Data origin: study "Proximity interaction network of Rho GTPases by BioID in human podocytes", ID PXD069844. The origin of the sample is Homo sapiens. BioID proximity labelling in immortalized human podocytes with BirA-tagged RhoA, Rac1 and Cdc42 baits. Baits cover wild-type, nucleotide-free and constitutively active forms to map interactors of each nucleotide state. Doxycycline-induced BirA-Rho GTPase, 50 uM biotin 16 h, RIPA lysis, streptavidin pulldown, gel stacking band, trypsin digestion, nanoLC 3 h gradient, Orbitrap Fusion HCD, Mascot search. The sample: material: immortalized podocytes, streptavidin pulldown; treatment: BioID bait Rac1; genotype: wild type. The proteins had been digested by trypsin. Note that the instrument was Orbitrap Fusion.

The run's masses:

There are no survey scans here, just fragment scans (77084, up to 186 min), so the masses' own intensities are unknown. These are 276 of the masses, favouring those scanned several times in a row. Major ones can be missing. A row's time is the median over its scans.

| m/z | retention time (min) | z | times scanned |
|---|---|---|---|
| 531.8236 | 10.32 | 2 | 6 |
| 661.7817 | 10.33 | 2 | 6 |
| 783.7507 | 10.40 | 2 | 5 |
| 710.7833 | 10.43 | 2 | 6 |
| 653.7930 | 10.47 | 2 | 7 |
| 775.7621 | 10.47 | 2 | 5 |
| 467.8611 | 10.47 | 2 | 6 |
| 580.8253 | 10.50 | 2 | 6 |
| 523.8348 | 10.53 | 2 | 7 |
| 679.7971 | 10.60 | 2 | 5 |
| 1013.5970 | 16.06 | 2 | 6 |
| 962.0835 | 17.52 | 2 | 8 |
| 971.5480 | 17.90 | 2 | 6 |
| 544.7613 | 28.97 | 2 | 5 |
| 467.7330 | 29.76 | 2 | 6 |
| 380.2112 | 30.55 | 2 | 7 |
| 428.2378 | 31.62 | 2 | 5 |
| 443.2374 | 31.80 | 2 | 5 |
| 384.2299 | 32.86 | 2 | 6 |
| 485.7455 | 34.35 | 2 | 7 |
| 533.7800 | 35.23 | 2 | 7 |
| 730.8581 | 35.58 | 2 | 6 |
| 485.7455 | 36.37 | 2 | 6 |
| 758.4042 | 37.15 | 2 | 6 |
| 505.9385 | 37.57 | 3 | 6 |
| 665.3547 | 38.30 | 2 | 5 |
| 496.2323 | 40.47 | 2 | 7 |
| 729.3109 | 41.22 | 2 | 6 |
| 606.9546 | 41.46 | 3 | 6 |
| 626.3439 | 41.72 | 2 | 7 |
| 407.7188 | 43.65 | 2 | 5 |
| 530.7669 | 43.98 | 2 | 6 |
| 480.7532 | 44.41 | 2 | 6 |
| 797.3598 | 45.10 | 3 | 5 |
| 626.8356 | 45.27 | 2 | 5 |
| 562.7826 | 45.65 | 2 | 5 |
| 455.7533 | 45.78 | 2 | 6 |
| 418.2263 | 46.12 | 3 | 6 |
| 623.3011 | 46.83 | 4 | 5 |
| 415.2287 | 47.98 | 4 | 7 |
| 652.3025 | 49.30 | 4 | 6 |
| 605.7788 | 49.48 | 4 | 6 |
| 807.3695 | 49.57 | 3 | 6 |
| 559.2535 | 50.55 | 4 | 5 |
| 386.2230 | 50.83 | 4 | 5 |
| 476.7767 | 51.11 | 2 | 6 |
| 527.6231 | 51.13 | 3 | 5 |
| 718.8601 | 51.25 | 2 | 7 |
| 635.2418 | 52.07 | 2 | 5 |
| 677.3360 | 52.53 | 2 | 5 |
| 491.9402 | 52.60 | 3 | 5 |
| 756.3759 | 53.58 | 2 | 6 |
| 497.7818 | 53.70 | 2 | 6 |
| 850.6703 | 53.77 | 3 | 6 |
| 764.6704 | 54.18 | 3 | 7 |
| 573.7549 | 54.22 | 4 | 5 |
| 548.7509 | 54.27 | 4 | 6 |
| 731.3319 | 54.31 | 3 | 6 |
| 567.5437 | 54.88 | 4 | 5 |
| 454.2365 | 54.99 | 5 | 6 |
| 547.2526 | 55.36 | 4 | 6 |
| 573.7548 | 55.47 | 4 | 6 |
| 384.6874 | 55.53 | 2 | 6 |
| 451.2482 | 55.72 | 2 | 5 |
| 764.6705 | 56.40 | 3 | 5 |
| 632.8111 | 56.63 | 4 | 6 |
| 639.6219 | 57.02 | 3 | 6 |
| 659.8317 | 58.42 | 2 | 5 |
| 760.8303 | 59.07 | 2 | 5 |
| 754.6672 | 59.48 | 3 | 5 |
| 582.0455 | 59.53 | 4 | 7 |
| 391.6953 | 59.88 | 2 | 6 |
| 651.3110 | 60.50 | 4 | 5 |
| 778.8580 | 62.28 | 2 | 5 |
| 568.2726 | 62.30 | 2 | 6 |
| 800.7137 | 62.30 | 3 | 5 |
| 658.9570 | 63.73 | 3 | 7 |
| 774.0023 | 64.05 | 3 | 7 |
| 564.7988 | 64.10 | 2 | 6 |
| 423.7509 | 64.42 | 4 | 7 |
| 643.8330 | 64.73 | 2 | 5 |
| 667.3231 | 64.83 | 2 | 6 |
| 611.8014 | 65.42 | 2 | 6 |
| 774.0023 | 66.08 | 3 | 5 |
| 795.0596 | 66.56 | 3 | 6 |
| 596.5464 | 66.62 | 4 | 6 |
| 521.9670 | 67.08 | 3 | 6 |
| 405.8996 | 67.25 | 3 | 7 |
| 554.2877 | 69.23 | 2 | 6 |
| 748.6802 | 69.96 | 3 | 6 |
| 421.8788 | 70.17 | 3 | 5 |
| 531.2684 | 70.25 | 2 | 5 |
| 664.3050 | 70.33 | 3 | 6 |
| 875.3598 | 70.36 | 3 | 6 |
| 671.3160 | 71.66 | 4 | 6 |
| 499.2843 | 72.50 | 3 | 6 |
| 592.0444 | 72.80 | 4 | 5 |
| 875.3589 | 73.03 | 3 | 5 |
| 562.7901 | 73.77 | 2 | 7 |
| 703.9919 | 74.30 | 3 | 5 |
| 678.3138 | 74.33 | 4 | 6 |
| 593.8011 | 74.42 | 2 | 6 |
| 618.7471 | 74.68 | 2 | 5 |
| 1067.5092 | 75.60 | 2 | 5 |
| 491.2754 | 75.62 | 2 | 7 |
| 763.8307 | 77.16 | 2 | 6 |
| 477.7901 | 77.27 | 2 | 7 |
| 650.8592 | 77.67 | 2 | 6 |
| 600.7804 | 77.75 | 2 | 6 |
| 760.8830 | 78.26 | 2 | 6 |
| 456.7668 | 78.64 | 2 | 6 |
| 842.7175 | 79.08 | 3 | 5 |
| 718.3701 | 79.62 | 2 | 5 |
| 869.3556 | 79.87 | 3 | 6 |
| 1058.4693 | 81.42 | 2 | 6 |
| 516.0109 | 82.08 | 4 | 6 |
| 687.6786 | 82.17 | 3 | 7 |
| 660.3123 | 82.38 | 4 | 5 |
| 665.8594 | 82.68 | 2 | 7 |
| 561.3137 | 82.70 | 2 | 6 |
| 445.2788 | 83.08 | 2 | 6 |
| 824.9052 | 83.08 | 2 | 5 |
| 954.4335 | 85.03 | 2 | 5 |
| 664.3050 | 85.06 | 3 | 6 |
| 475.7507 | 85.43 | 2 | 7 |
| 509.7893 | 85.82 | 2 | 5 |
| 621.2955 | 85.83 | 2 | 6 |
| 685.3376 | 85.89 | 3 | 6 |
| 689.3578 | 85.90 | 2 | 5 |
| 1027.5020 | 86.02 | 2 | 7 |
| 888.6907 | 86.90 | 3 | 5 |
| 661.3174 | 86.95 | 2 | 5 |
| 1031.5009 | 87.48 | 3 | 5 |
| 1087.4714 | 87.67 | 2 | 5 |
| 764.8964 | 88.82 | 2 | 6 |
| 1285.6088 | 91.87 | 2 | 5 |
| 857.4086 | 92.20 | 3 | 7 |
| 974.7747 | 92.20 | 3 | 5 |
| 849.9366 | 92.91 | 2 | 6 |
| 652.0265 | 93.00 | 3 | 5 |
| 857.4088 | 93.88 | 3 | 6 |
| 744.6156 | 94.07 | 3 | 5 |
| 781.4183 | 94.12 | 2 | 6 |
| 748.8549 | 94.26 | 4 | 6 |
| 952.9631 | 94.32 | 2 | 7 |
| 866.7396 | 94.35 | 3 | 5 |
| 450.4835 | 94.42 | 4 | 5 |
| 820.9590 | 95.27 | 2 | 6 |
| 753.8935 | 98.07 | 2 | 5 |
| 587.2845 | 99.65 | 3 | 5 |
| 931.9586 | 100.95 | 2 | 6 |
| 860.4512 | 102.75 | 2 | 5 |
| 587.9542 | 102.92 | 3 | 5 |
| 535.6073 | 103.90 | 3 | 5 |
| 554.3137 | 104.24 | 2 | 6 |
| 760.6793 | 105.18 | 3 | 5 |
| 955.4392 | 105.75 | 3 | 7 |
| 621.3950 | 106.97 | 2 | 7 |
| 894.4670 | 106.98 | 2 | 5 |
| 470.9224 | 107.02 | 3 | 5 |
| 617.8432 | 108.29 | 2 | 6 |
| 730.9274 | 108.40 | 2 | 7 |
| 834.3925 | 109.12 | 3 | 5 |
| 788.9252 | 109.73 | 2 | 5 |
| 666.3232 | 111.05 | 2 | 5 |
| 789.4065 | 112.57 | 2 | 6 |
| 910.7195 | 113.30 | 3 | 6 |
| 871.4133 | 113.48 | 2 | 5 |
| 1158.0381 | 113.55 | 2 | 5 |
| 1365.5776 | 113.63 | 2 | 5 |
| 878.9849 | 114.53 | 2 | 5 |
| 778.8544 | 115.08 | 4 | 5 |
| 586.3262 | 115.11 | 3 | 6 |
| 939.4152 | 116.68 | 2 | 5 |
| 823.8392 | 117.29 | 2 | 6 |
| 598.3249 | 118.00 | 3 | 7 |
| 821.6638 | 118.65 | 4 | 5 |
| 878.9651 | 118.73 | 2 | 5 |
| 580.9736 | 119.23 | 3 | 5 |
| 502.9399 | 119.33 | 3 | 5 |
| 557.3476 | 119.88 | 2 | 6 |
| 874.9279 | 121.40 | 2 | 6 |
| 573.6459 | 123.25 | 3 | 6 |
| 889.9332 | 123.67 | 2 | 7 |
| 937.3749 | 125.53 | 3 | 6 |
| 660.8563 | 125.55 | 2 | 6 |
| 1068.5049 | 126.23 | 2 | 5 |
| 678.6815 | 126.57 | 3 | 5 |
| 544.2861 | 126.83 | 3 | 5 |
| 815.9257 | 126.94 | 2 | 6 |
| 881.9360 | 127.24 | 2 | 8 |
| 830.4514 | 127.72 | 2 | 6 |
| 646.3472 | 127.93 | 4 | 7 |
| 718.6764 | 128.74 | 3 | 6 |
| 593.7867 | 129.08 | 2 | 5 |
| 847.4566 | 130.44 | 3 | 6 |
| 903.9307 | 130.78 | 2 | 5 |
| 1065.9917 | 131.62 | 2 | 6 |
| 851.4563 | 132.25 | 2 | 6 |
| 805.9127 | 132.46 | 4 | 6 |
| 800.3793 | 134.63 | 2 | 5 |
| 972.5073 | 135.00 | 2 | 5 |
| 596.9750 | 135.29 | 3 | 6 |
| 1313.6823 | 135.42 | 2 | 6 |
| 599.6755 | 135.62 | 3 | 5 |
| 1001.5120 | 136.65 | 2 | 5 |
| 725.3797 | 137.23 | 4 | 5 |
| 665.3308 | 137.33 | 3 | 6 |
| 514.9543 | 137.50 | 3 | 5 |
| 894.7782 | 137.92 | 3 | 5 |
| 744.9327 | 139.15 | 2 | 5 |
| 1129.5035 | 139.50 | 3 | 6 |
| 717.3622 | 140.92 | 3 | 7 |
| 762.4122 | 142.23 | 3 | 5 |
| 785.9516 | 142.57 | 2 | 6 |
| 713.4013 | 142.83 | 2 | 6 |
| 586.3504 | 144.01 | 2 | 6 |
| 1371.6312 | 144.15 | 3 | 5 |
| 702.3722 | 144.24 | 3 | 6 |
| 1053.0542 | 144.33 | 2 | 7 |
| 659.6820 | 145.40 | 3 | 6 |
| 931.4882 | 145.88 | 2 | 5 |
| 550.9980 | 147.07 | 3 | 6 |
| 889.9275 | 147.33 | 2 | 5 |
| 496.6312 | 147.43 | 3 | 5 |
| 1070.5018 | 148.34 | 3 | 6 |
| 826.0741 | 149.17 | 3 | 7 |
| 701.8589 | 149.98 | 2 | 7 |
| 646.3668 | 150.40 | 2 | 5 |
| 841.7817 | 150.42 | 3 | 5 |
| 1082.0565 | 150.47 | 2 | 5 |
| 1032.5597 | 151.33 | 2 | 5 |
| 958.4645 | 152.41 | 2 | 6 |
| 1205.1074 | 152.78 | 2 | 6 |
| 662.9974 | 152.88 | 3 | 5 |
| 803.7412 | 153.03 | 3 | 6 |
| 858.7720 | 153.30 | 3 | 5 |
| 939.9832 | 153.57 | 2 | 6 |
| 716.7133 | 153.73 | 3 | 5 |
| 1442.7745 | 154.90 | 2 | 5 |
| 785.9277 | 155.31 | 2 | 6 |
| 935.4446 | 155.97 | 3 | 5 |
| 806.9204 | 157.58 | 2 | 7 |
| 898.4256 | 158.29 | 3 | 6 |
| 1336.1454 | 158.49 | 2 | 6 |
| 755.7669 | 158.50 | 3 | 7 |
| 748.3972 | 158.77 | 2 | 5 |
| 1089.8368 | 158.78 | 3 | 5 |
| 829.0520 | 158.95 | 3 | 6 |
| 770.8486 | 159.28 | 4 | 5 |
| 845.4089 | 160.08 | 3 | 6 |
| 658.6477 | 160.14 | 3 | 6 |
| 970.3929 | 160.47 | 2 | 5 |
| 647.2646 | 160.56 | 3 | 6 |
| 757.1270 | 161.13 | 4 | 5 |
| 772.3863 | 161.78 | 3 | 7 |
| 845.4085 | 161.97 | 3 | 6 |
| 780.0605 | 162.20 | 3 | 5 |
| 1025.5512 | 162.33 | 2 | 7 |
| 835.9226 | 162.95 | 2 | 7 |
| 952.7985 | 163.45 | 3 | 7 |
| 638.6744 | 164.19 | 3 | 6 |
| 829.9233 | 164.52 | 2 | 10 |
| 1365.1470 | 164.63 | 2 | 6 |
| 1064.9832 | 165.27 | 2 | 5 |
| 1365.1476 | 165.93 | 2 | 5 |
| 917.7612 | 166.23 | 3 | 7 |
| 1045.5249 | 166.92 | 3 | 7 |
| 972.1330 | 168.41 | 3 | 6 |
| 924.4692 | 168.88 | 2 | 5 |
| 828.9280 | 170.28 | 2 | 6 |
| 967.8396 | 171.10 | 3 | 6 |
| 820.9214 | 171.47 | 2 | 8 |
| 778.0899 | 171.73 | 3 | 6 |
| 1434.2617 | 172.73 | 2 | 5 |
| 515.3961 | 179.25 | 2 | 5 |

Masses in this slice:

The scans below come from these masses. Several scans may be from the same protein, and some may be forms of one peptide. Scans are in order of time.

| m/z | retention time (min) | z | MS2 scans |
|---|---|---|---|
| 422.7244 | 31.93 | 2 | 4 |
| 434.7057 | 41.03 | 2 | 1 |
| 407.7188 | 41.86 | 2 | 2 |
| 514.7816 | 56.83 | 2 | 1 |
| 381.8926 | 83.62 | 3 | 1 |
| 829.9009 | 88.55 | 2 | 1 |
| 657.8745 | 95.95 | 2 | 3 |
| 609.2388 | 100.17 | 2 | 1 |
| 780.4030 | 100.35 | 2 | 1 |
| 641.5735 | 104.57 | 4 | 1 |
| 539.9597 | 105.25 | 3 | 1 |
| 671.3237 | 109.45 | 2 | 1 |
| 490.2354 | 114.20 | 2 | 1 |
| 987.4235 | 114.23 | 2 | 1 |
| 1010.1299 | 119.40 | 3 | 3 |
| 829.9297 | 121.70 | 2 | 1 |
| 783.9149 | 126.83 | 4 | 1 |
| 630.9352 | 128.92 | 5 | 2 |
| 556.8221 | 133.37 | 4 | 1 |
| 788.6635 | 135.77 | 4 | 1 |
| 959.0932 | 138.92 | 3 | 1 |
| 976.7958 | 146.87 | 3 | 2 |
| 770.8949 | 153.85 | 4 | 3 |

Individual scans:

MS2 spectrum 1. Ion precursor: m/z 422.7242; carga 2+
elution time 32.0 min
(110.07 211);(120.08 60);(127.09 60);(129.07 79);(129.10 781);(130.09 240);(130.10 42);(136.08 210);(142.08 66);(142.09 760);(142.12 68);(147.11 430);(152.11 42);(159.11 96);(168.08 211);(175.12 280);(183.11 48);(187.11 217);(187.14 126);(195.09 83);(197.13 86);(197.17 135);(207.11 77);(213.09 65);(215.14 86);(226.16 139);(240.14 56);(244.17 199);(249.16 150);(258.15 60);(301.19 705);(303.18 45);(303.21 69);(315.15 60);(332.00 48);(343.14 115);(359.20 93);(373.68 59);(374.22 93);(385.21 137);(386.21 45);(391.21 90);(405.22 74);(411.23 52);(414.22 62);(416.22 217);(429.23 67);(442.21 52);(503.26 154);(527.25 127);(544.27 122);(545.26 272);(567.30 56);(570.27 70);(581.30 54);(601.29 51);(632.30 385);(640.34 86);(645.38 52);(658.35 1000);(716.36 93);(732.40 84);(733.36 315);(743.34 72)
Annotation: 129.10 is y1-H2O; 130.09 is y1-NH3; 147.11 is y1; 159.11 is a1; 226.16 is y2-H2O; 244.17 is y2; 301.19 is y3; 411.23 is b3-H2O; 414.22 is prec-NH3++; 416.22 is y4; 527.25 is y5-H2O; 544.27 is b4; 545.26 is y5; 601.29 is b5; 640.34 is y6-H2O; 658.35 is y6
What it could be:
#1 K[Carboxymethyl]LEDGPK	75%
Source protein: Elongation factor 1-alpha 1 (EEF1A1, P68104) (or a close relative), if the peptide is right

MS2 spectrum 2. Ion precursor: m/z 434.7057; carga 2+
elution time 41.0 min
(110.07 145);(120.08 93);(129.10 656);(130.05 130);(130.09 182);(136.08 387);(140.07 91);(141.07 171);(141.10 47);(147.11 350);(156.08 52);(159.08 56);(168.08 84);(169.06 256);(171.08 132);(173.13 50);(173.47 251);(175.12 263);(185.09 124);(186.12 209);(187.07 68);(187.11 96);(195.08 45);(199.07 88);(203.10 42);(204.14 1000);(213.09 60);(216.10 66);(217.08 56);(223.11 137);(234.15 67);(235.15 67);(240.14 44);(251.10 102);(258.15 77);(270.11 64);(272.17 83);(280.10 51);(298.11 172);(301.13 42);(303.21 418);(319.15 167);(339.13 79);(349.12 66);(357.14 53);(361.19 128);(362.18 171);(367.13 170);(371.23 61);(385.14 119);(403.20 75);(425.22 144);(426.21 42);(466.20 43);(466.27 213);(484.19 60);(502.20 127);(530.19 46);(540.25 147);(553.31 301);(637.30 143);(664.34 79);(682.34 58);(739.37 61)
Annotation: 129.10 is y1-H2O; 130.09 is y1-NH3; 136.08 is imm. Y; 147.11 is y1; 159.08 is a2; 169.06 is b2-H2O; 186.12 is y2-H2O; 187.07 is b2; 187.11 is y2-NH3; 199.07 is int ES-H2O; 204.14 is y2; 217.08 is int ES; 223.11 is int SY-CO; 251.10 is int SY; 298.11 is b3-H2O; 303.21 is y3; 385.14 is b4-H2O; 466.27 is y4; 553.31 is y5; 664.34 is y6-H2O; 682.34 is y6; 739.37 is y7
What it could be:
#1 EGESYVGK	99%
Source protein: Tubby-related protein 3 (TULP3, O75386)

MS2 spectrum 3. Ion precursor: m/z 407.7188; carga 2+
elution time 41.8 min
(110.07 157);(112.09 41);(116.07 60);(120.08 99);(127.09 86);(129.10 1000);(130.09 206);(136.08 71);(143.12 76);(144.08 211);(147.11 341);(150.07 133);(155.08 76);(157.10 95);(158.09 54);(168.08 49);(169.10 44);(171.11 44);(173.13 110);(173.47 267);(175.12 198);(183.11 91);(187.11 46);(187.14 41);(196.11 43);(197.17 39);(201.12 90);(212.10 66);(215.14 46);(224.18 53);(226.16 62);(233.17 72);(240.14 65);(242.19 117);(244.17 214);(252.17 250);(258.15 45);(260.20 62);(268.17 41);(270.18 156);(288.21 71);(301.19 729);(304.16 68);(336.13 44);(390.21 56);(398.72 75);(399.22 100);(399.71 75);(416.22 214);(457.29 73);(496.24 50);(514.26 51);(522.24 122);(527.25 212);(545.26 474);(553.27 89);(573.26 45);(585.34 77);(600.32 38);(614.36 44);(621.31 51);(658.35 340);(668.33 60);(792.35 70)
Annotation: 127.09 is int GP-CO; 129.10 is a1; 130.09 is y1-NH3; 147.11 is y1; 155.08 is int GP; 157.10 is b1; 226.16 is y2-H2O; 242.19 is a2; 244.17 is y2; 252.17 is b2-H2O; 270.18 is b2; 301.19 is y3; 398.72 is prec-H2O++; 399.22 is b3; 416.22 is y4; 496.24 is b4-H2O; 514.26 is b4; 527.25 is y5-H2O; 545.26 is y5; 553.27 is b5-H2O; 658.35 is y6; 668.33 is b6
What it could be:
#1 [Formyl]-KLEDGPK	90%
Source protein: Elongation factor 1-alpha 1 (EEF1A1, P68104) (or a close relative)

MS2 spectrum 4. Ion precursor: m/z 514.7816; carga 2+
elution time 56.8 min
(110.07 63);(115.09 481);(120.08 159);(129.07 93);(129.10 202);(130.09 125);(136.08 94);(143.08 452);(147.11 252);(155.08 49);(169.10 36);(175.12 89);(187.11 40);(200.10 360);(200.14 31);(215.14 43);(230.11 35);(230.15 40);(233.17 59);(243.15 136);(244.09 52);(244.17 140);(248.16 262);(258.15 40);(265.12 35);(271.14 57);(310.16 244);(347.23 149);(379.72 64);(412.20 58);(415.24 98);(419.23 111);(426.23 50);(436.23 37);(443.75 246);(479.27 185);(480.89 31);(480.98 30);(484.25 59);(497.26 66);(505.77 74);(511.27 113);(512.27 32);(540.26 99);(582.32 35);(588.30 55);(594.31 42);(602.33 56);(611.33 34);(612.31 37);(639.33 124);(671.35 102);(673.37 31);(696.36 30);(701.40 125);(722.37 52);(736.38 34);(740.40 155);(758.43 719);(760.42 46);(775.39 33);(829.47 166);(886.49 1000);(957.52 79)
Annotation: 115.09 is a2; 129.07 is int AG; 129.10 is y1-H2O; 130.09 is y1-NH3; 143.08 is b2; 147.11 is y1; 200.10 is b3; 230.15 is y2-H2O; 243.15 is a4; 248.16 is y2; 271.14 is b4; 347.23 is y3; 379.72 is y5++; 412.20 is int GK[Biotin]; 415.24 is y6++; 443.75 is y7++; 479.27 is y8++; 505.77 is prec-H2O++; 511.27 is int GK[Biotin]V; 540.26 is int GAGK[Biotin]; 701.40 is y4; 758.43 is y5; 829.47 is y6; 886.49 is y7; 957.52 is y8
What it could be:
#1 AAGAGK[Biotin]VTK	90%
Source protein: Elongation factor 1-alpha 1 (EEF1A1, P68104) (or a close relative)

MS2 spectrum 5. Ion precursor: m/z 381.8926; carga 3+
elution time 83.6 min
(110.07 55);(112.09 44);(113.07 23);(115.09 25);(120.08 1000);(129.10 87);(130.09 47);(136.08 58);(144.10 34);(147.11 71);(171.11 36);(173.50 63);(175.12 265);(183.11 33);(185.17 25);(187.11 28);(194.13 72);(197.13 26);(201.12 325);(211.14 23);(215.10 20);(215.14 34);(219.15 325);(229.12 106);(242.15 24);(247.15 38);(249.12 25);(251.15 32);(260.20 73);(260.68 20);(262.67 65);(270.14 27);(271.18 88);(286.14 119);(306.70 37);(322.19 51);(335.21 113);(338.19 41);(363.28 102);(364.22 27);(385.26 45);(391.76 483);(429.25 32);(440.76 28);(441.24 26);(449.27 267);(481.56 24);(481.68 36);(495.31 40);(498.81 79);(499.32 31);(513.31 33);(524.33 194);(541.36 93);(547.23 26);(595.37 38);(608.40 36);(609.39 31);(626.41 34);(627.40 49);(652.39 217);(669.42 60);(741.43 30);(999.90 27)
Annotation: 112.09 is imm. R-NH3; 120.08 is imm. F; 171.11 is int LG; 175.12 is y1; 187.11 is int VD-CO; 201.12 is int DL-CO; 211.14 is int PL; 215.10 is int VD; 219.15 is a2; 229.12 is int DL; 242.15 is int LGA; 247.15 is b2; 262.67 is y4-NH3++; 271.18 is y4++; 286.14 is int DLG; 306.70 is y5++; 335.21 is y6++; 391.76 is y7++; 440.76 is y8-NH3++; 449.27 is y8++; 498.81 is y9++; 524.33 is y4-NH3; 541.36 is y4; 595.37 is y5-NH3; 652.39 is y6-NH3; 669.42 is y6
What it could be:
#1 FVDLGAPLRR	99%
Source protein: Isoform 3 of Neurabin-1 (PPP1R9A, Q9ULJ8-3) (or a close relative)

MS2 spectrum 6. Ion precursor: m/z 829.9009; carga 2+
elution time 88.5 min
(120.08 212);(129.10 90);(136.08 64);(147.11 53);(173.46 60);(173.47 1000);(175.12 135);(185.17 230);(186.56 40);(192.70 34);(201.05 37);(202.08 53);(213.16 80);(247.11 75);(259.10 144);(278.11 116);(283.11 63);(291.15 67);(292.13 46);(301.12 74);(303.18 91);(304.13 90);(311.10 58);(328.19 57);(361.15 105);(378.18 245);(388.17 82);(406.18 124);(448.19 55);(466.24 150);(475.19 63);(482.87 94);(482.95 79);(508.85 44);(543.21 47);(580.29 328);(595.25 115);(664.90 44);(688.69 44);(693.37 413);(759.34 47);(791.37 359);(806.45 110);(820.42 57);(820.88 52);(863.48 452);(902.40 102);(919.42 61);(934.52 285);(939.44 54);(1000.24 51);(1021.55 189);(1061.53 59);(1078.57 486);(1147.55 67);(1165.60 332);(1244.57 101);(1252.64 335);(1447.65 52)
Annotation: 129.10 is y1-H2O; 147.11 is y1; 185.17 is a2; 213.16 is b2; 328.19 is b3; 595.25 is y5; 791.37 is y7; 902.40 is y8-NH3; 919.42 is y8; 1147.55 is y10; 1244.57 is y11
What it could be:
#1 LVDSPDIQPVGTC[Carboxymethyl]EK	90%
Source protein: Sex comb on midleg-like protein 2 (SCML2, Q9UQR0)

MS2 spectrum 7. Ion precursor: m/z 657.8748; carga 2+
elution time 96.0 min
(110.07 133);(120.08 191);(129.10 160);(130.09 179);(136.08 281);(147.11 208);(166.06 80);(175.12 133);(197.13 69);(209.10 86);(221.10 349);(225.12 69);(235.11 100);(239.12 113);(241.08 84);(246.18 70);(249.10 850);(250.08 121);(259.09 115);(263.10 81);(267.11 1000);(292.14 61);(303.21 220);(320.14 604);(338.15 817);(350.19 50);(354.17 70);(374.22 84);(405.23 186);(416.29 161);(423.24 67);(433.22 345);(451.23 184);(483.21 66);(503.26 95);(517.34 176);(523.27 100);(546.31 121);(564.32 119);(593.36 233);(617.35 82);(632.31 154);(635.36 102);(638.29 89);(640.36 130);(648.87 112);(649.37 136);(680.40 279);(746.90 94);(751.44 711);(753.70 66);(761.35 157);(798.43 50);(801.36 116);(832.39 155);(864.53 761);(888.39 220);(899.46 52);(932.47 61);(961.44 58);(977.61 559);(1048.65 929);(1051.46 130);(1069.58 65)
Annotation: 110.07 is imm. H; 129.10 is y1-H2O; 130.09 is y1-NH3; 136.08 is imm. Y; 147.11 is y1; 209.10 is int HA; 235.11 is int AY; 239.12 is a2; 246.18 is y2; 249.10 is b2-H2O; 267.11 is b2; 303.21 is y3; 320.14 is b3-H2O; 338.15 is b3; 416.29 is y4; 423.24 is a4; 433.22 is b4-H2O; 451.23 is b4; 517.34 is y5; 546.31 is b5-H2O; 564.32 is b5; 593.36 is y11++; 617.35 is b6-H2O; 635.36 is b6; 648.87 is prec-H2O++; 649.37 is prec-H2O++ isotope; 680.40 is y6; 751.44 is y7; 798.43 is b7; 864.53 is y8; 899.46 is b8; 977.61 is y9; 1048.65 is y10; 1069.58 is b10
What it could be:
#1 EHALLAYTLGVK	99%
Source protein: Elongation factor 1-alpha 1 (EEF1A1, P68104) (or a close relative)

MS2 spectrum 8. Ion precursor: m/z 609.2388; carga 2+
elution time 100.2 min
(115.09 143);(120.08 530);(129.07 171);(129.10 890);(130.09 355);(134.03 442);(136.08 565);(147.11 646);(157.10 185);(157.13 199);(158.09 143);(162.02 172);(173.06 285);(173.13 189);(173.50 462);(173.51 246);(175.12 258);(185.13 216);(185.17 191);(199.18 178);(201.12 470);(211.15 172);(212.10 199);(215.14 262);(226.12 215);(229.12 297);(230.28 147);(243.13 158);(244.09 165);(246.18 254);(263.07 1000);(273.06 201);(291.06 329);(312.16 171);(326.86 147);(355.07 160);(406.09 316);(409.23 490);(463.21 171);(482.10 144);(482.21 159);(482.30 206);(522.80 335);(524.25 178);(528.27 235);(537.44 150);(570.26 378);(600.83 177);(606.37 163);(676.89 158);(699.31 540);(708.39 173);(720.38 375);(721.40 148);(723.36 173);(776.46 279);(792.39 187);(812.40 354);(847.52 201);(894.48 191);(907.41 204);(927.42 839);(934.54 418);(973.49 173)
Annotation: 129.10 is y1-H2O; 130.09 is y1-NH3; 134.03 is a1; 136.08 is imm. Y; 147.11 is y1; 246.18 is y2; 263.07 is a2; 273.06 is b2-H2O; 291.06 is b2; 406.09 is b3; 570.26 is y4; 699.31 is y5; 812.40 is y6; 927.42 is y7
What it could be:
#1 C[Carboxymethyl]EDLEC[Carboxymethyl]YVK	99%
Source protein: Large subunit GTPase 1 homolog (LSG1, Q9H089)

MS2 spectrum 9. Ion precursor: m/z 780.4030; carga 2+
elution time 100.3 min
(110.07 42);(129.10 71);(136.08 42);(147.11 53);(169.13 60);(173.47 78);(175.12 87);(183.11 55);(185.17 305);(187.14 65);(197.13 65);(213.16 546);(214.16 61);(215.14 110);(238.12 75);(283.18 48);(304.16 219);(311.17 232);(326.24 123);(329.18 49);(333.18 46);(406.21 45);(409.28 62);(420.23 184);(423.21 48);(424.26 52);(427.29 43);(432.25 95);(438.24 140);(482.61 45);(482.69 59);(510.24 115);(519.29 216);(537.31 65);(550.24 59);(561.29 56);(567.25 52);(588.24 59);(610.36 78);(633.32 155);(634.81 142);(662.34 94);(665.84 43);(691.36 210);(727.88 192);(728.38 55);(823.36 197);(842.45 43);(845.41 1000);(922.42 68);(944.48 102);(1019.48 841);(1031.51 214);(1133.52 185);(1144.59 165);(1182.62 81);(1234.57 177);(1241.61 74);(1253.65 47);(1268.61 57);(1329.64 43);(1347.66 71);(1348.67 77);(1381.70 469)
Annotation: 129.10 is y1-H2O; 147.11 is y1; 185.17 is a2; 213.16 is b2; 311.17 is int NPV; 326.24 is b3; 329.18 is int LTN; 333.18 is y3; 409.28 is b4-H2O; 427.29 is b4; 432.25 is y4; 510.24 is y9++; 561.29 is y5; 567.25 is y10++; 588.24 is int PVC[Carboxymethyl]TE; 662.34 is y6; 823.36 is y7; 922.42 is y8; 1019.48 is y9; 1133.52 is y10; 1234.57 is y11; 1329.64 is y12-H2O; 1347.66 is y12; 1348.67 is y12 isotope
What it could be:
#1 IVLTNPVC[Carboxymethyl]TEVGEK	99%
Source protein: Eukaryotic translation initiation factor 2 subunit 3 (EIF2S3, P41091) (or a close relative)

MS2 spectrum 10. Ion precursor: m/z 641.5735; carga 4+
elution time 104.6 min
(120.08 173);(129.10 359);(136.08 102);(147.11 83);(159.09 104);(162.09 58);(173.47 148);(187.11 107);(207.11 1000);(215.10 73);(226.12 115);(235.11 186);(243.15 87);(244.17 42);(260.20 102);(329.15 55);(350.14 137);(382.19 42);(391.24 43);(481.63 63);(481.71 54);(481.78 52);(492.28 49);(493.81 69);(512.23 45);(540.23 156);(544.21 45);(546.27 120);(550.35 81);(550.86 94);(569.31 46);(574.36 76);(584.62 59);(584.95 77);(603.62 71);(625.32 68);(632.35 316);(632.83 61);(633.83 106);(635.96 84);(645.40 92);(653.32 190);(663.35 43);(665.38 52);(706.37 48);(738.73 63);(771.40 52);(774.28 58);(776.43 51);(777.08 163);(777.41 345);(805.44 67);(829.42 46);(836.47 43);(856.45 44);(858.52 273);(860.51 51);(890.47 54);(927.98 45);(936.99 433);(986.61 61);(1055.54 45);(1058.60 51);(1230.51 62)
Annotation: 120.08 is imm. F; 129.10 is y1-H2O; 147.11 is y1; 187.11 is int DV-CO; 207.11 is a2; 215.10 is int DV; 235.11 is b2; 243.15 is int NK; 260.20 is y2; 329.15 is int DVN; 350.14 is b3; 493.81 is y11++; 550.35 is y12++; 550.86 is y12++ isotope; 574.36 is y6; 645.40 is y7; 665.38 is y14++; 738.73 is y22+++; 777.08 is y23+++; 777.41 is y23+++ isotope; 858.52 is y10; 927.98 is y19-H2O++; 936.99 is y19++; 986.61 is y11
What it could be:
#1 SFDVNKPGC[Carboxymethyl]EVDDLKGGVAGGSILK	90%
Source protein: Eukaryotic translation initiation factor 2 subunit 3 (EIF2S3, P41091) (or a close relative)

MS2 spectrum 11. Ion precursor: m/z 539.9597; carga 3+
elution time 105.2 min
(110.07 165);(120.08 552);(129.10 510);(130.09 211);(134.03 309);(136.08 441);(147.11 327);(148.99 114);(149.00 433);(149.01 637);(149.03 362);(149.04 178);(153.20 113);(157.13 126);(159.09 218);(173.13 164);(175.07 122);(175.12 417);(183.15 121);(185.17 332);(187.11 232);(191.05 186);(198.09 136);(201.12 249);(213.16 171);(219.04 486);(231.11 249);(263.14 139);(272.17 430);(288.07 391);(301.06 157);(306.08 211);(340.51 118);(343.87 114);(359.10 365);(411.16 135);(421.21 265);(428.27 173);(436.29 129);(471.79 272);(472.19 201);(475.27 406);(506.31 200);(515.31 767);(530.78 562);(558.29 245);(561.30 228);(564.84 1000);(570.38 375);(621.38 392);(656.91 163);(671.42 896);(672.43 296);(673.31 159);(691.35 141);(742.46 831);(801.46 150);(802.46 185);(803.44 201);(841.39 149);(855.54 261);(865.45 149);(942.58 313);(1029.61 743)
Annotation: 134.03 is a1; 173.13 is int SL-CO; 175.07 is int SS; 175.12 is y1; 185.17 is int LV-CO; 187.11 is int VS; 191.05 is a2; 201.12 is int SL; 213.16 is int LV; 219.04 is b2; 272.17 is y2; 288.07 is b3-H2O; 306.08 is b3; 359.10 is b4-H2O; 428.27 is y8++; 471.79 is y9++; 472.19 is b5-H2O; 506.31 is y10-H2O++; 515.31 is y10++; 564.84 is y11++; 570.38 is y5; 621.38 is y12++; 656.91 is y13++; 671.42 is y6; 742.46 is y7; 855.54 is y8; 942.58 is y9; 1029.61 is y10
What it could be:
#1 C[Carboxymethyl]GSALVSSLATGLKPR	99%
Source protein: CWF19-like protein 1 (CWF19L1, Q69YN2)

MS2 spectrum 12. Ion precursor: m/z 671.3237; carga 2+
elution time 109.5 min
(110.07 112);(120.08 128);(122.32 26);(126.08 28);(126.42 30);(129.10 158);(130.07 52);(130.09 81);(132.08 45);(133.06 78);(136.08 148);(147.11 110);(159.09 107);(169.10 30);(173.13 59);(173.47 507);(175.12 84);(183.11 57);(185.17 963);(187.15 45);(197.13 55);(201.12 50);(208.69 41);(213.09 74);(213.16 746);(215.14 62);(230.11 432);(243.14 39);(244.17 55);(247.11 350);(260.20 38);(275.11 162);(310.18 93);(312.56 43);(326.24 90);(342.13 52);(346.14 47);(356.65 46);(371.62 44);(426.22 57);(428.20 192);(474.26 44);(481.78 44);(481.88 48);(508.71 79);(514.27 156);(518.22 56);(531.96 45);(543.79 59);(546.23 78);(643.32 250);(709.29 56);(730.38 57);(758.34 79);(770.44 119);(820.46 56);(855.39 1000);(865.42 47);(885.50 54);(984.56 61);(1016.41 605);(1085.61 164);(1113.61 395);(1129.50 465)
Annotation: 120.08 is imm. F; 129.10 is y1-H2O; 130.09 is y1-NH3; 136.08 is imm. Y; 147.11 is y1; 185.17 is a2; 213.09 is int PD; 213.16 is b2; 247.11 is int IC[Carboxymethyl]-CO; 275.11 is int IC[Carboxymethyl]; 310.18 is y2; 326.24 is b3; 342.13 is int PDE; 428.20 is y7++; 508.71 is y8++; 514.27 is y4; 546.23 is int PDEGF; 643.32 is y5; 709.29 is int PDEGFY; 758.34 is y6; 855.39 is y7; 1016.41 is y8; 1129.50 is y9
What it could be:
#1 LVIC[Carboxymethyl]PDEGFYK	99%
Source protein: NEDD8-conjugating enzyme Ubc12 (UBE2M, P61081)

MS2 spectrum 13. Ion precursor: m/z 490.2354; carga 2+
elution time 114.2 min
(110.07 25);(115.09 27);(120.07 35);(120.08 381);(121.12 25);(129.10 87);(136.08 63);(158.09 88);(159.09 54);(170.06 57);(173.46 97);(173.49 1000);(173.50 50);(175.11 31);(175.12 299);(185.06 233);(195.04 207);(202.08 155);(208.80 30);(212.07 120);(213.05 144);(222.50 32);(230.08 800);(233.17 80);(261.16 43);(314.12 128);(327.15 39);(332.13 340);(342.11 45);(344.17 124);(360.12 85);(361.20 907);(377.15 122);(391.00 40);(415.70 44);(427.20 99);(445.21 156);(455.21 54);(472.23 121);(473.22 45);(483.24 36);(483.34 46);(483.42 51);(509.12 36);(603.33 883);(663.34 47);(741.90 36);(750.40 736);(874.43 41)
Annotation: 120.08 is imm. F; 158.09 is y1-NH3; 159.09 is imm. W; 175.12 is y1; 202.08 is a2; 212.07 is b2-H2O; 213.05 is b2-NH3; 230.08 is b2; 233.17 is int FL-CO; 261.16 is int FL; 344.17 is y2-NH3; 360.12 is b3-NH3; 361.20 is y2; 377.15 is b3; 472.23 is y3-H2O; 473.22 is y3-NH3; 603.33 is y4; 750.40 is y5
What it could be:
#1 DNFLEWR	95%
Source protein: Large subunit GTPase 1 homolog (LSG1, Q9H089)

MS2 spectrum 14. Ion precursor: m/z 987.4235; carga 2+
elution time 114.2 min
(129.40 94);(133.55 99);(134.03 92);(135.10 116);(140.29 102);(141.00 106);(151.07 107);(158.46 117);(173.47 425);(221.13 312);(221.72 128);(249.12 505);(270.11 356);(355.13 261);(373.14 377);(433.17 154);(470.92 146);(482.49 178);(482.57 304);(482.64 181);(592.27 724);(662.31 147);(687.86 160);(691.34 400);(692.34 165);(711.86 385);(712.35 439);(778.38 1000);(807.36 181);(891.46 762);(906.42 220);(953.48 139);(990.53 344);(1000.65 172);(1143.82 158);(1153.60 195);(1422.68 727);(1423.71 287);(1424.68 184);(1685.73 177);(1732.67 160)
Annotation: 270.11 is int PGD; 373.14 is b4-H2O; 592.27 is y5; 691.34 is y6; 711.86 is y13++; 778.38 is y7; 891.46 is y8; 990.53 is y9; 1153.60 is y10; 1422.68 is y13
What it could be:
#1 DSSTC[Carboxymethyl]PGDYVLSVSENSR	90%
Source protein: Crk-like protein (CRKL, P46109)

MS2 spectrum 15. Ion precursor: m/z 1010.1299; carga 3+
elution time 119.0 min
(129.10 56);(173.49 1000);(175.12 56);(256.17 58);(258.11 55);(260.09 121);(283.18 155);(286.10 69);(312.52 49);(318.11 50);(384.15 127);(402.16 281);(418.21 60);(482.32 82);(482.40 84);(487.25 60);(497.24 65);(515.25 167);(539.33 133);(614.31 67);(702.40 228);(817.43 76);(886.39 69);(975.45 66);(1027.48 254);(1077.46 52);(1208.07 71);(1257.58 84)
Annotation: 175.12 is y1; 256.17 is int AAI; 258.11 is int DAA; 260.09 is b3; 283.18 is int PGK; 384.15 is b5-H2O; 402.16 is b5; 487.25 is a6; 497.24 is b6-H2O; 515.25 is b6; 539.33 is y5; 614.31 is b7; 702.40 is y6; 817.43 is y7; 886.39 is y15++; 975.45 is b10; 1027.48 is y18++; 1257.58 is y22++
What it could be:
#1 SGDAAIVDM[Oxidation]VPGKPM[Oxidation]C[Carboxymethyl]VESFSDYPPLGR	90%
Source protein: Elongation factor 1-alpha 1 (EEF1A1, P68104) (or a close relative)

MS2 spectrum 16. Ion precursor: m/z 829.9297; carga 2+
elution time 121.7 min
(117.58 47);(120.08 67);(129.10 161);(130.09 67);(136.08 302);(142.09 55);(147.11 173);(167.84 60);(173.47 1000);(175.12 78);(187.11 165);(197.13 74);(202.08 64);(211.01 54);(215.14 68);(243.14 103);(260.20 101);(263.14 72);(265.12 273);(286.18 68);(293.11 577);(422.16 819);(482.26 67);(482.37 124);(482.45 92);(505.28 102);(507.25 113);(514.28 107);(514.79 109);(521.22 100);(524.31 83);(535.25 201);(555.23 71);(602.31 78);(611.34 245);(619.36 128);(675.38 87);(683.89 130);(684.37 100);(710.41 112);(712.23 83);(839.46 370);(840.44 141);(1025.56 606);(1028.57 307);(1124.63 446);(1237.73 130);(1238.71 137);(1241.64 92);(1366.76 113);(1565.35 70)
Annotation: 129.10 is y1-H2O; 130.09 is y1-NH3; 136.08 is imm. Y; 147.11 is y1; 187.11 is int VS; 215.14 is int EI-CO; 243.14 is int EI; 260.20 is y2; 265.12 is a2; 286.18 is int VK[Carboxymethyl]; 293.11 is b2; 422.16 is b3; 507.25 is a4; 524.31 is y4; 535.25 is b4; 611.34 is y5; 619.36 is y10++; 675.38 is y11-NH3++; 683.89 is y11++; 710.41 is y6; 839.46 is y7; 1025.56 is y8; 1124.63 is y9; 1237.73 is y10; 1366.76 is y11
What it could be:
#1 YEEIVK[Carboxymethyl]EVSTYIK	75%
Source protein: Elongation factor 1-alpha 1 (EEF1A1, P68104) (or a close relative), if the peptide is right

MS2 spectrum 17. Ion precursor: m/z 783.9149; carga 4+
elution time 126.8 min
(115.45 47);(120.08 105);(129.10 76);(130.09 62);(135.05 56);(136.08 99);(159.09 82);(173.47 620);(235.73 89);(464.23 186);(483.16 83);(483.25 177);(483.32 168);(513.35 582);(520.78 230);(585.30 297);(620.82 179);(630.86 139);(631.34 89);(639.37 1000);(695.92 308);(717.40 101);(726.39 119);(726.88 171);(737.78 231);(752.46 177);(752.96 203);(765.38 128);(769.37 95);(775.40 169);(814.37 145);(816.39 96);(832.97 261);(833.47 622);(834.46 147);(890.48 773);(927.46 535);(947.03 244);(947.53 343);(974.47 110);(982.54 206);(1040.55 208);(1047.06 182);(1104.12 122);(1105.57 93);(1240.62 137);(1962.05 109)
Annotation: 464.23 is b10++; 513.35 is y4; 520.78 is b11++; 585.30 is b12++; 620.82 is b13++; 630.86 is y11-NH3++; 639.37 is y11++; 695.92 is y12++; 752.46 is y13++; 752.96 is y13++ isotope; 814.37 is b9; 832.97 is y14++; 890.48 is y15++; 927.46 is b10; 947.03 is y16++; 947.53 is y16++ isotope; 982.54 is y17++; 1040.55 is b11; 1047.06 is y18++; 1240.62 is b13
What it could be:
#1 KD[Dehydrated]GNASGTTLLEALDC[Carboxymethyl]ILPPTRPTDKPLR	15%
#2 KDGNASGTT[Dehydrated]LLEALDC[Carboxymethyl]ILPPTRPTDKPLR	10%
#3 KDGNASGT[Dehydrated]TLLEALDC[Carboxymethyl]ILPPTRPTDKPLR	10%
#4 KDGNAS[Dehydrated]GTTLLEALDC[Carboxymethyl]ILPPTRPTDKPLR	5%
The site of the modification is ambiguous.
Source protein: Elongation factor 1-alpha 1 (EEF1A1, P68104) (or a close relative), if the peptide is right

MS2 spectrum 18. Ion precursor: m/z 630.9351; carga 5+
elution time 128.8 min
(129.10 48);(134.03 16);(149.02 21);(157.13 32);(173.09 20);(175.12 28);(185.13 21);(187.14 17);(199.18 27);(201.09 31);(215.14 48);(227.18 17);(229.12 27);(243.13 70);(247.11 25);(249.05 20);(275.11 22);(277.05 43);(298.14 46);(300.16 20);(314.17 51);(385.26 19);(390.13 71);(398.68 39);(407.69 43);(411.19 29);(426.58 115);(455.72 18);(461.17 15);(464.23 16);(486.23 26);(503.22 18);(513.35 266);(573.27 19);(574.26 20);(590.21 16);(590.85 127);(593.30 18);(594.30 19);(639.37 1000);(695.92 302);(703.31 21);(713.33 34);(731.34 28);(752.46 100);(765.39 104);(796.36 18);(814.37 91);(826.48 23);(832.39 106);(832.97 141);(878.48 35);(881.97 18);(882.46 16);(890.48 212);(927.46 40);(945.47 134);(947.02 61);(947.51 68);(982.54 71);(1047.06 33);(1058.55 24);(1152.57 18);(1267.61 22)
Annotation: 157.13 is int AL-CO; 173.09 is int EA-CO; 175.12 is y1; 185.13 is int AL; 187.14 is int TL-CO; 199.18 is int LL-CO; 201.09 is int EA; 215.14 is int TL; 227.18 is int LL; 229.12 is int LD; 243.13 is int LE; 247.11 is int C[Carboxymethyl]I-CO; 249.05 is int DC[Carboxymethyl]-CO; 275.11 is int C[Carboxymethyl]I; 277.05 is int DC[Carboxymethyl]; 300.16 is int ALD; 314.17 is int LEA; 385.26 is y3; 390.13 is int LDC[Carboxymethyl]; 407.69 is b9-H2O++; 426.58 is y11+++; 461.17 is int ALDC[Carboxymethyl]; 464.23 is b10-H2O++; 486.23 is b5; 503.22 is int LDC[Carboxymethyl]I; 513.35 is y4; 573.27 is b6; 590.85 is y10++; 594.30 is b12++; 639.37 is y11++; 695.92 is y12++; 713.33 is b8-H2O; 731.34 is b8; 752.46 is y13++; 814.37 is b9-H2O; 826.48 is y7; 832.39 is b9; 832.97 is y14++; 881.97 is y15-NH3++; 890.48 is y15++; 927.46 is b10-H2O; 945.47 is b10; 947.02 is y16++; 982.54 is y17++; 1047.06 is y18++; 1058.55 is b11
What it could be:
#1 KDGNASGTTLLEALDC[Carboxymethyl]ILPPTRPTDKPLR	99%
Source protein: Elongation factor 1-alpha 1 (EEF1A1, P68104) (or a close relative)

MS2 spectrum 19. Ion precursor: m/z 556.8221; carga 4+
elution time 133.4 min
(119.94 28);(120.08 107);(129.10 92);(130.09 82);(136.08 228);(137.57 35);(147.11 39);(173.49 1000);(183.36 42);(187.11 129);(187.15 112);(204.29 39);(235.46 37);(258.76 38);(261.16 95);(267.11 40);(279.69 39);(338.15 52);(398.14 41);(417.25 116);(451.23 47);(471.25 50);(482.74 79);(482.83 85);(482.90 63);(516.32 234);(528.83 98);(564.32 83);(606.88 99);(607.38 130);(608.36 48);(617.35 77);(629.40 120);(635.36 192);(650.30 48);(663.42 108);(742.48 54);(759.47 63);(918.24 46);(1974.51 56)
Relative to scan 7, the neutral mass is about 909.52 Da heavier. Shared peaks include scan 7's b2, b3, b4, b5, b6 and y1.
Annotation: 129.10 is y1-H2O; 130.09 is y1-NH3; 136.08 is imm. Y; 147.11 is y1; 261.16 is y2; 267.11 is b2; 338.15 is b3; 417.25 is y4; 451.23 is b4; 516.32 is y5; 528.83 is y9++; 564.32 is b5; 606.88 is y11++; 607.38 is y11++ isotope; 617.35 is b6-H2O; 629.40 is y6; 635.36 is b6; 663.42 is y12++; 742.48 is y7
What it could be:
#1 EHALLAYTLGVK[Carboxymethyl]QLIVGVNK	70%
Source protein: Elongation factor 1-alpha 1 (EEF1A1, P68104) (or a close relative), if the peptide is right

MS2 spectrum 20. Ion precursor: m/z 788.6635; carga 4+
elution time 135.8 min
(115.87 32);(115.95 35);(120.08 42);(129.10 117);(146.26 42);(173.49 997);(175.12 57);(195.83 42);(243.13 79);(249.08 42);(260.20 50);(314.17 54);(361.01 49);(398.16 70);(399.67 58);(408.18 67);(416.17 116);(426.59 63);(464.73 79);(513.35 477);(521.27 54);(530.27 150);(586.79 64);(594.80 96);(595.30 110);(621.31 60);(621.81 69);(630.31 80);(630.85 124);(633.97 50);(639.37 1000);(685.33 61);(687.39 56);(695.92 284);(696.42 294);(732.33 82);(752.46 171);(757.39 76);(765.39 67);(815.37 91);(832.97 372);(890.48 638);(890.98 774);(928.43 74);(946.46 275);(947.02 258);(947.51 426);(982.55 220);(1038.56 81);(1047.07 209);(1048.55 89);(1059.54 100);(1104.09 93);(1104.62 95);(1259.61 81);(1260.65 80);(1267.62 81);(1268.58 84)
Against scan 18, the neutral mass is about 0.99 Da heavier. Shared peaks include that scan's y11+++, y12++, y13++, y14++, y15++, y16++, y17++ and y18++. Shifted by that mass, divided by the ion's charge: scan 18's b8 to 732.33, b10 to 946.46, b11 to 1059.54, b12++ to 594.80.
Annotation: 175.12 is y1; 243.13 is int LE; 314.17 is int LEA; 408.18 is b9-H2O++; 416.17 is b4; 426.59 is y11+++; 464.73 is b10-H2O++; 513.35 is y4; 521.27 is b11-H2O++; 530.27 is b11++; 594.80 is b12++; 595.30 is b12++ isotope; 621.31 is b13-H2O++; 621.81 is b13-NH3++; 630.31 is b13++; 630.85 is y11-NH3++; 639.37 is y11++; 687.39 is y12-NH3++; 695.92 is y12++; 696.42 is y12++ isotope; 732.33 is b8; 752.46 is y13++; 815.37 is b9-H2O; 832.97 is y14++; 890.48 is y15++; 890.98 is y15++ isotope; 928.43 is b10-H2O; 946.46 is b10; 947.02 is y16++; 982.55 is y17++; 1038.56 is y18-NH3++; 1047.07 is y18++; 1059.54 is b11; 1259.61 is b13
What it could be:
#1 KDGN[Deamidated]ASGTTLLEALDC[Carboxymethyl]ILPPTRPTDKPLR	80%
Source protein: Elongation factor 1-alpha 1 (EEF1A1, P68104) (or a close relative), if the peptide is right

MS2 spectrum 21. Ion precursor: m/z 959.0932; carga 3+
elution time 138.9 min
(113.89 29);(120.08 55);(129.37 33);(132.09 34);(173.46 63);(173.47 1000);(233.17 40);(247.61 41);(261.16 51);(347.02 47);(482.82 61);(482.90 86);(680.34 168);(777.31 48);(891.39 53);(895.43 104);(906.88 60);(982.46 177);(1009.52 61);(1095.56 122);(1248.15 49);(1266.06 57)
Annotation: 120.08 is imm. F; 233.17 is a2; 261.16 is b2; 680.34 is y6; 777.31 is b12++; 895.43 is y8; 982.46 is y9
What it could be:
#1 FLENFC[Carboxymethyl]HSLQC[Carboxymethyl]DNLLSSQPFSSSR	90%
Source protein: Sex comb on midleg-like protein 2 (SCML2, Q9UQR0)

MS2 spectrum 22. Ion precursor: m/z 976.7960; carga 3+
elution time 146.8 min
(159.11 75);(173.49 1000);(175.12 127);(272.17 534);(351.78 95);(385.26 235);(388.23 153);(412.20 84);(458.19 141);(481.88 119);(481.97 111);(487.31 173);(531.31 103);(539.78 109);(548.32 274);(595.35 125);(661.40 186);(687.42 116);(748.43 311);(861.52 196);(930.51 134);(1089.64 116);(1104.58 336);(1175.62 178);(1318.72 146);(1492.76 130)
Annotation: 175.12 is y1; 272.17 is y2; 385.26 is y3; 458.19 is int NDID; 548.32 is y4; 661.40 is y5; 748.43 is y6; 861.52 is y7; 1089.64 is y9; 1318.72 is y11
What it could be:
#1 YTQGTGGDEVDDSVSVNDIDLSLYIPR	90%
Source protein: Zinc finger CCCH domain-containing protein 15 (ZC3H15, Q8WU90)
Probably co-isolated: IDGPVISESTPIAETIMASSNESLVVNR, 3+, precursor 977.17. Ions: 388.23 is y3; 595.35 is b6; 687.42 is y6; 930.51 is y8

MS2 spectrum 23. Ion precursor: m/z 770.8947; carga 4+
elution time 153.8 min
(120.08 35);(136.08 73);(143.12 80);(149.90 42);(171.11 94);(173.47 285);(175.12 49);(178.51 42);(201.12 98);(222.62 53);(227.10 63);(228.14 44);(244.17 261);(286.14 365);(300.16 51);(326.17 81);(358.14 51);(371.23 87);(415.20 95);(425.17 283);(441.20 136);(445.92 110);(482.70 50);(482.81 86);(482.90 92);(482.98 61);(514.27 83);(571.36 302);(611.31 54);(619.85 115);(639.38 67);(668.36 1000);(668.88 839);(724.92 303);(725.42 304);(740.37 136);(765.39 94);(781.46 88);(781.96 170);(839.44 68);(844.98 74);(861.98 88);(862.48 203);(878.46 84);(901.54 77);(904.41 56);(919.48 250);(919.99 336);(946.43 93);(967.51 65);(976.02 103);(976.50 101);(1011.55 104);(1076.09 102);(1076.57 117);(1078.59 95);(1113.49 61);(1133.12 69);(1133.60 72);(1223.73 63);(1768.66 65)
Annotation: 175.12 is y1; 300.16 is int ALD; 358.14 is b4; 445.92 is y11+++; 571.36 is y4; 619.85 is y10++; 724.92 is y12++; 725.42 is y12++ isotope; 781.46 is y13++; 861.98 is y14++; 919.48 is y15++; 919.99 is y15++ isotope; 967.51 is y16-NH3++; 976.02 is y16++; 1011.55 is y17++
What it could be:
#1 DGNASGTTLLEALDC[Carboxymethyl]ILPPTRPTDK[Carboxymethyl]PLR	40%
Source protein: Elongation factor 1-alpha 1 (EEF1A1, P68104) (or a close relative), if the peptide is right

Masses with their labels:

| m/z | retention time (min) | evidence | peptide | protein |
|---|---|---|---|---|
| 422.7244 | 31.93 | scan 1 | K[Carboxymethyl]LEDGPK (uncertain) | EEF1A1 (or a close relative), if the peptide is right |
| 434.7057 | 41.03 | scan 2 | EGESYVGK | TULP3 |
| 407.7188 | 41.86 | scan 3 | [Formyl]-KLEDGPK | EEF1A1 (or a close relative) |
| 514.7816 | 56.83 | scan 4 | AAGAGK[Biotin]VTK | EEF1A1 (or a close relative) |
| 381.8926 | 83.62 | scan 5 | FVDLGAPLRR | PPP1R9A (or a close relative) |
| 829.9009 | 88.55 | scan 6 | LVDSPDIQPVGTC[Carboxymethyl]EK | SCML2 |
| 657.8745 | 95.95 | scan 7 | EHALLAYTLGVK | EEF1A1 (or a close relative) |
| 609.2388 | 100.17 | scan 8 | C[Carboxymethyl]EDLEC[Carboxymethyl]YVK | LSG1 |
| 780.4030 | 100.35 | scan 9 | IVLTNPVC[Carboxymethyl]TEVGEK | EIF2S3 (or a close relative) |
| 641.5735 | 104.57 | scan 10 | SFDVNKPGC[Carboxymethyl]EVDDLKGGVAGGSILK | EIF2S3 (or a close relative) |
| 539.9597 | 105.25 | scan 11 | C[Carboxymethyl]GSALVSSLATGLKPR | CWF19L1 |
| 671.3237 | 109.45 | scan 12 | LVIC[Carboxymethyl]PDEGFYK | UBE2M |
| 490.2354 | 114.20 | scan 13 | DNFLEWR | LSG1 |
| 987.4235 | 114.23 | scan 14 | DSSTC[Carboxymethyl]PGDYVLSVSENSR | CRKL |
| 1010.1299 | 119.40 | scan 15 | SGDAAIVDM[Oxidation]VPGKPM[Oxidation]C[Carboxymethyl]VESFSDYPPLGR | EEF1A1 (or a close relative) |
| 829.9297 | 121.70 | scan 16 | YEEIVK[Carboxymethyl]EVSTYIK (uncertain) | EEF1A1 (or a close relative), if the peptide is right |
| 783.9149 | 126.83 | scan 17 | KD[Dehydrated]GNASGTTLLEALDC[Carboxymethyl]ILPPTRPTDKPLR (only a guess) | EEF1A1 (or a close relative), if the peptide is right |
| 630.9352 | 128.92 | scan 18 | KDGNASGTTLLEALDC[Carboxymethyl]ILPPTRPTDKPLR | EEF1A1 (or a close relative) |
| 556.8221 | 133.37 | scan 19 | EHALLAYTLGVK[Carboxymethyl]QLIVGVNK (uncertain) | EEF1A1 (or a close relative), if the peptide is right |
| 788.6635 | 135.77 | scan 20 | KDGN[Deamidated]ASGTTLLEALDC[Carboxymethyl]ILPPTRPTDKPLR (uncertain) | EEF1A1 (or a close relative), if the peptide is right |
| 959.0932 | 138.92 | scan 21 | FLENFC[Carboxymethyl]HSLQC[Carboxymethyl]DNLLSSQPFSSSR | SCML2 |
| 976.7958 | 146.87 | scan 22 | YTQGTGGDEVDDSVSVNDIDLSLYIPR | ZC3H15 |
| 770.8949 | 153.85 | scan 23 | DGNASGTTLLEALDC[Carboxymethyl]ILPPTRPTDK[Carboxymethyl]PLR (only a guess) | EEF1A1 (or a close relative), if the peptide is right |

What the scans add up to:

- Scans 3, 4, 7, 15 and 18: 5 peptides of Elongation factor 1-alpha 1 (EEF1A1, P68104). These scans cover residues 135-146, 219-247, 386-392, 396-423 and 445-453 of its 462 residues. Each could also come from a close relative. Scans 1, 16, 17, 19, 20 and 23 may belong here too.
- Scans 6 and 21: 2 peptides of Sex comb on midleg-like protein 2 (SCML2, Q9UQR0). These scans cover residues 109-123 and 448-471 of its 700 residues.
- Scans 8 and 13: 2 peptides of Large subunit GTPase 1 homolog (LSG1, Q9H089). These scans cover residues 134-140 and 191-199 of its 658 residues.
- Scans 9 and 10: 2 peptides of Eukaryotic translation initiation factor 2 subunit 3 (EIF2S3, P41091). These scans cover residues 261-285 and 427-440 of its 472 residues. Each could also come from a close relative.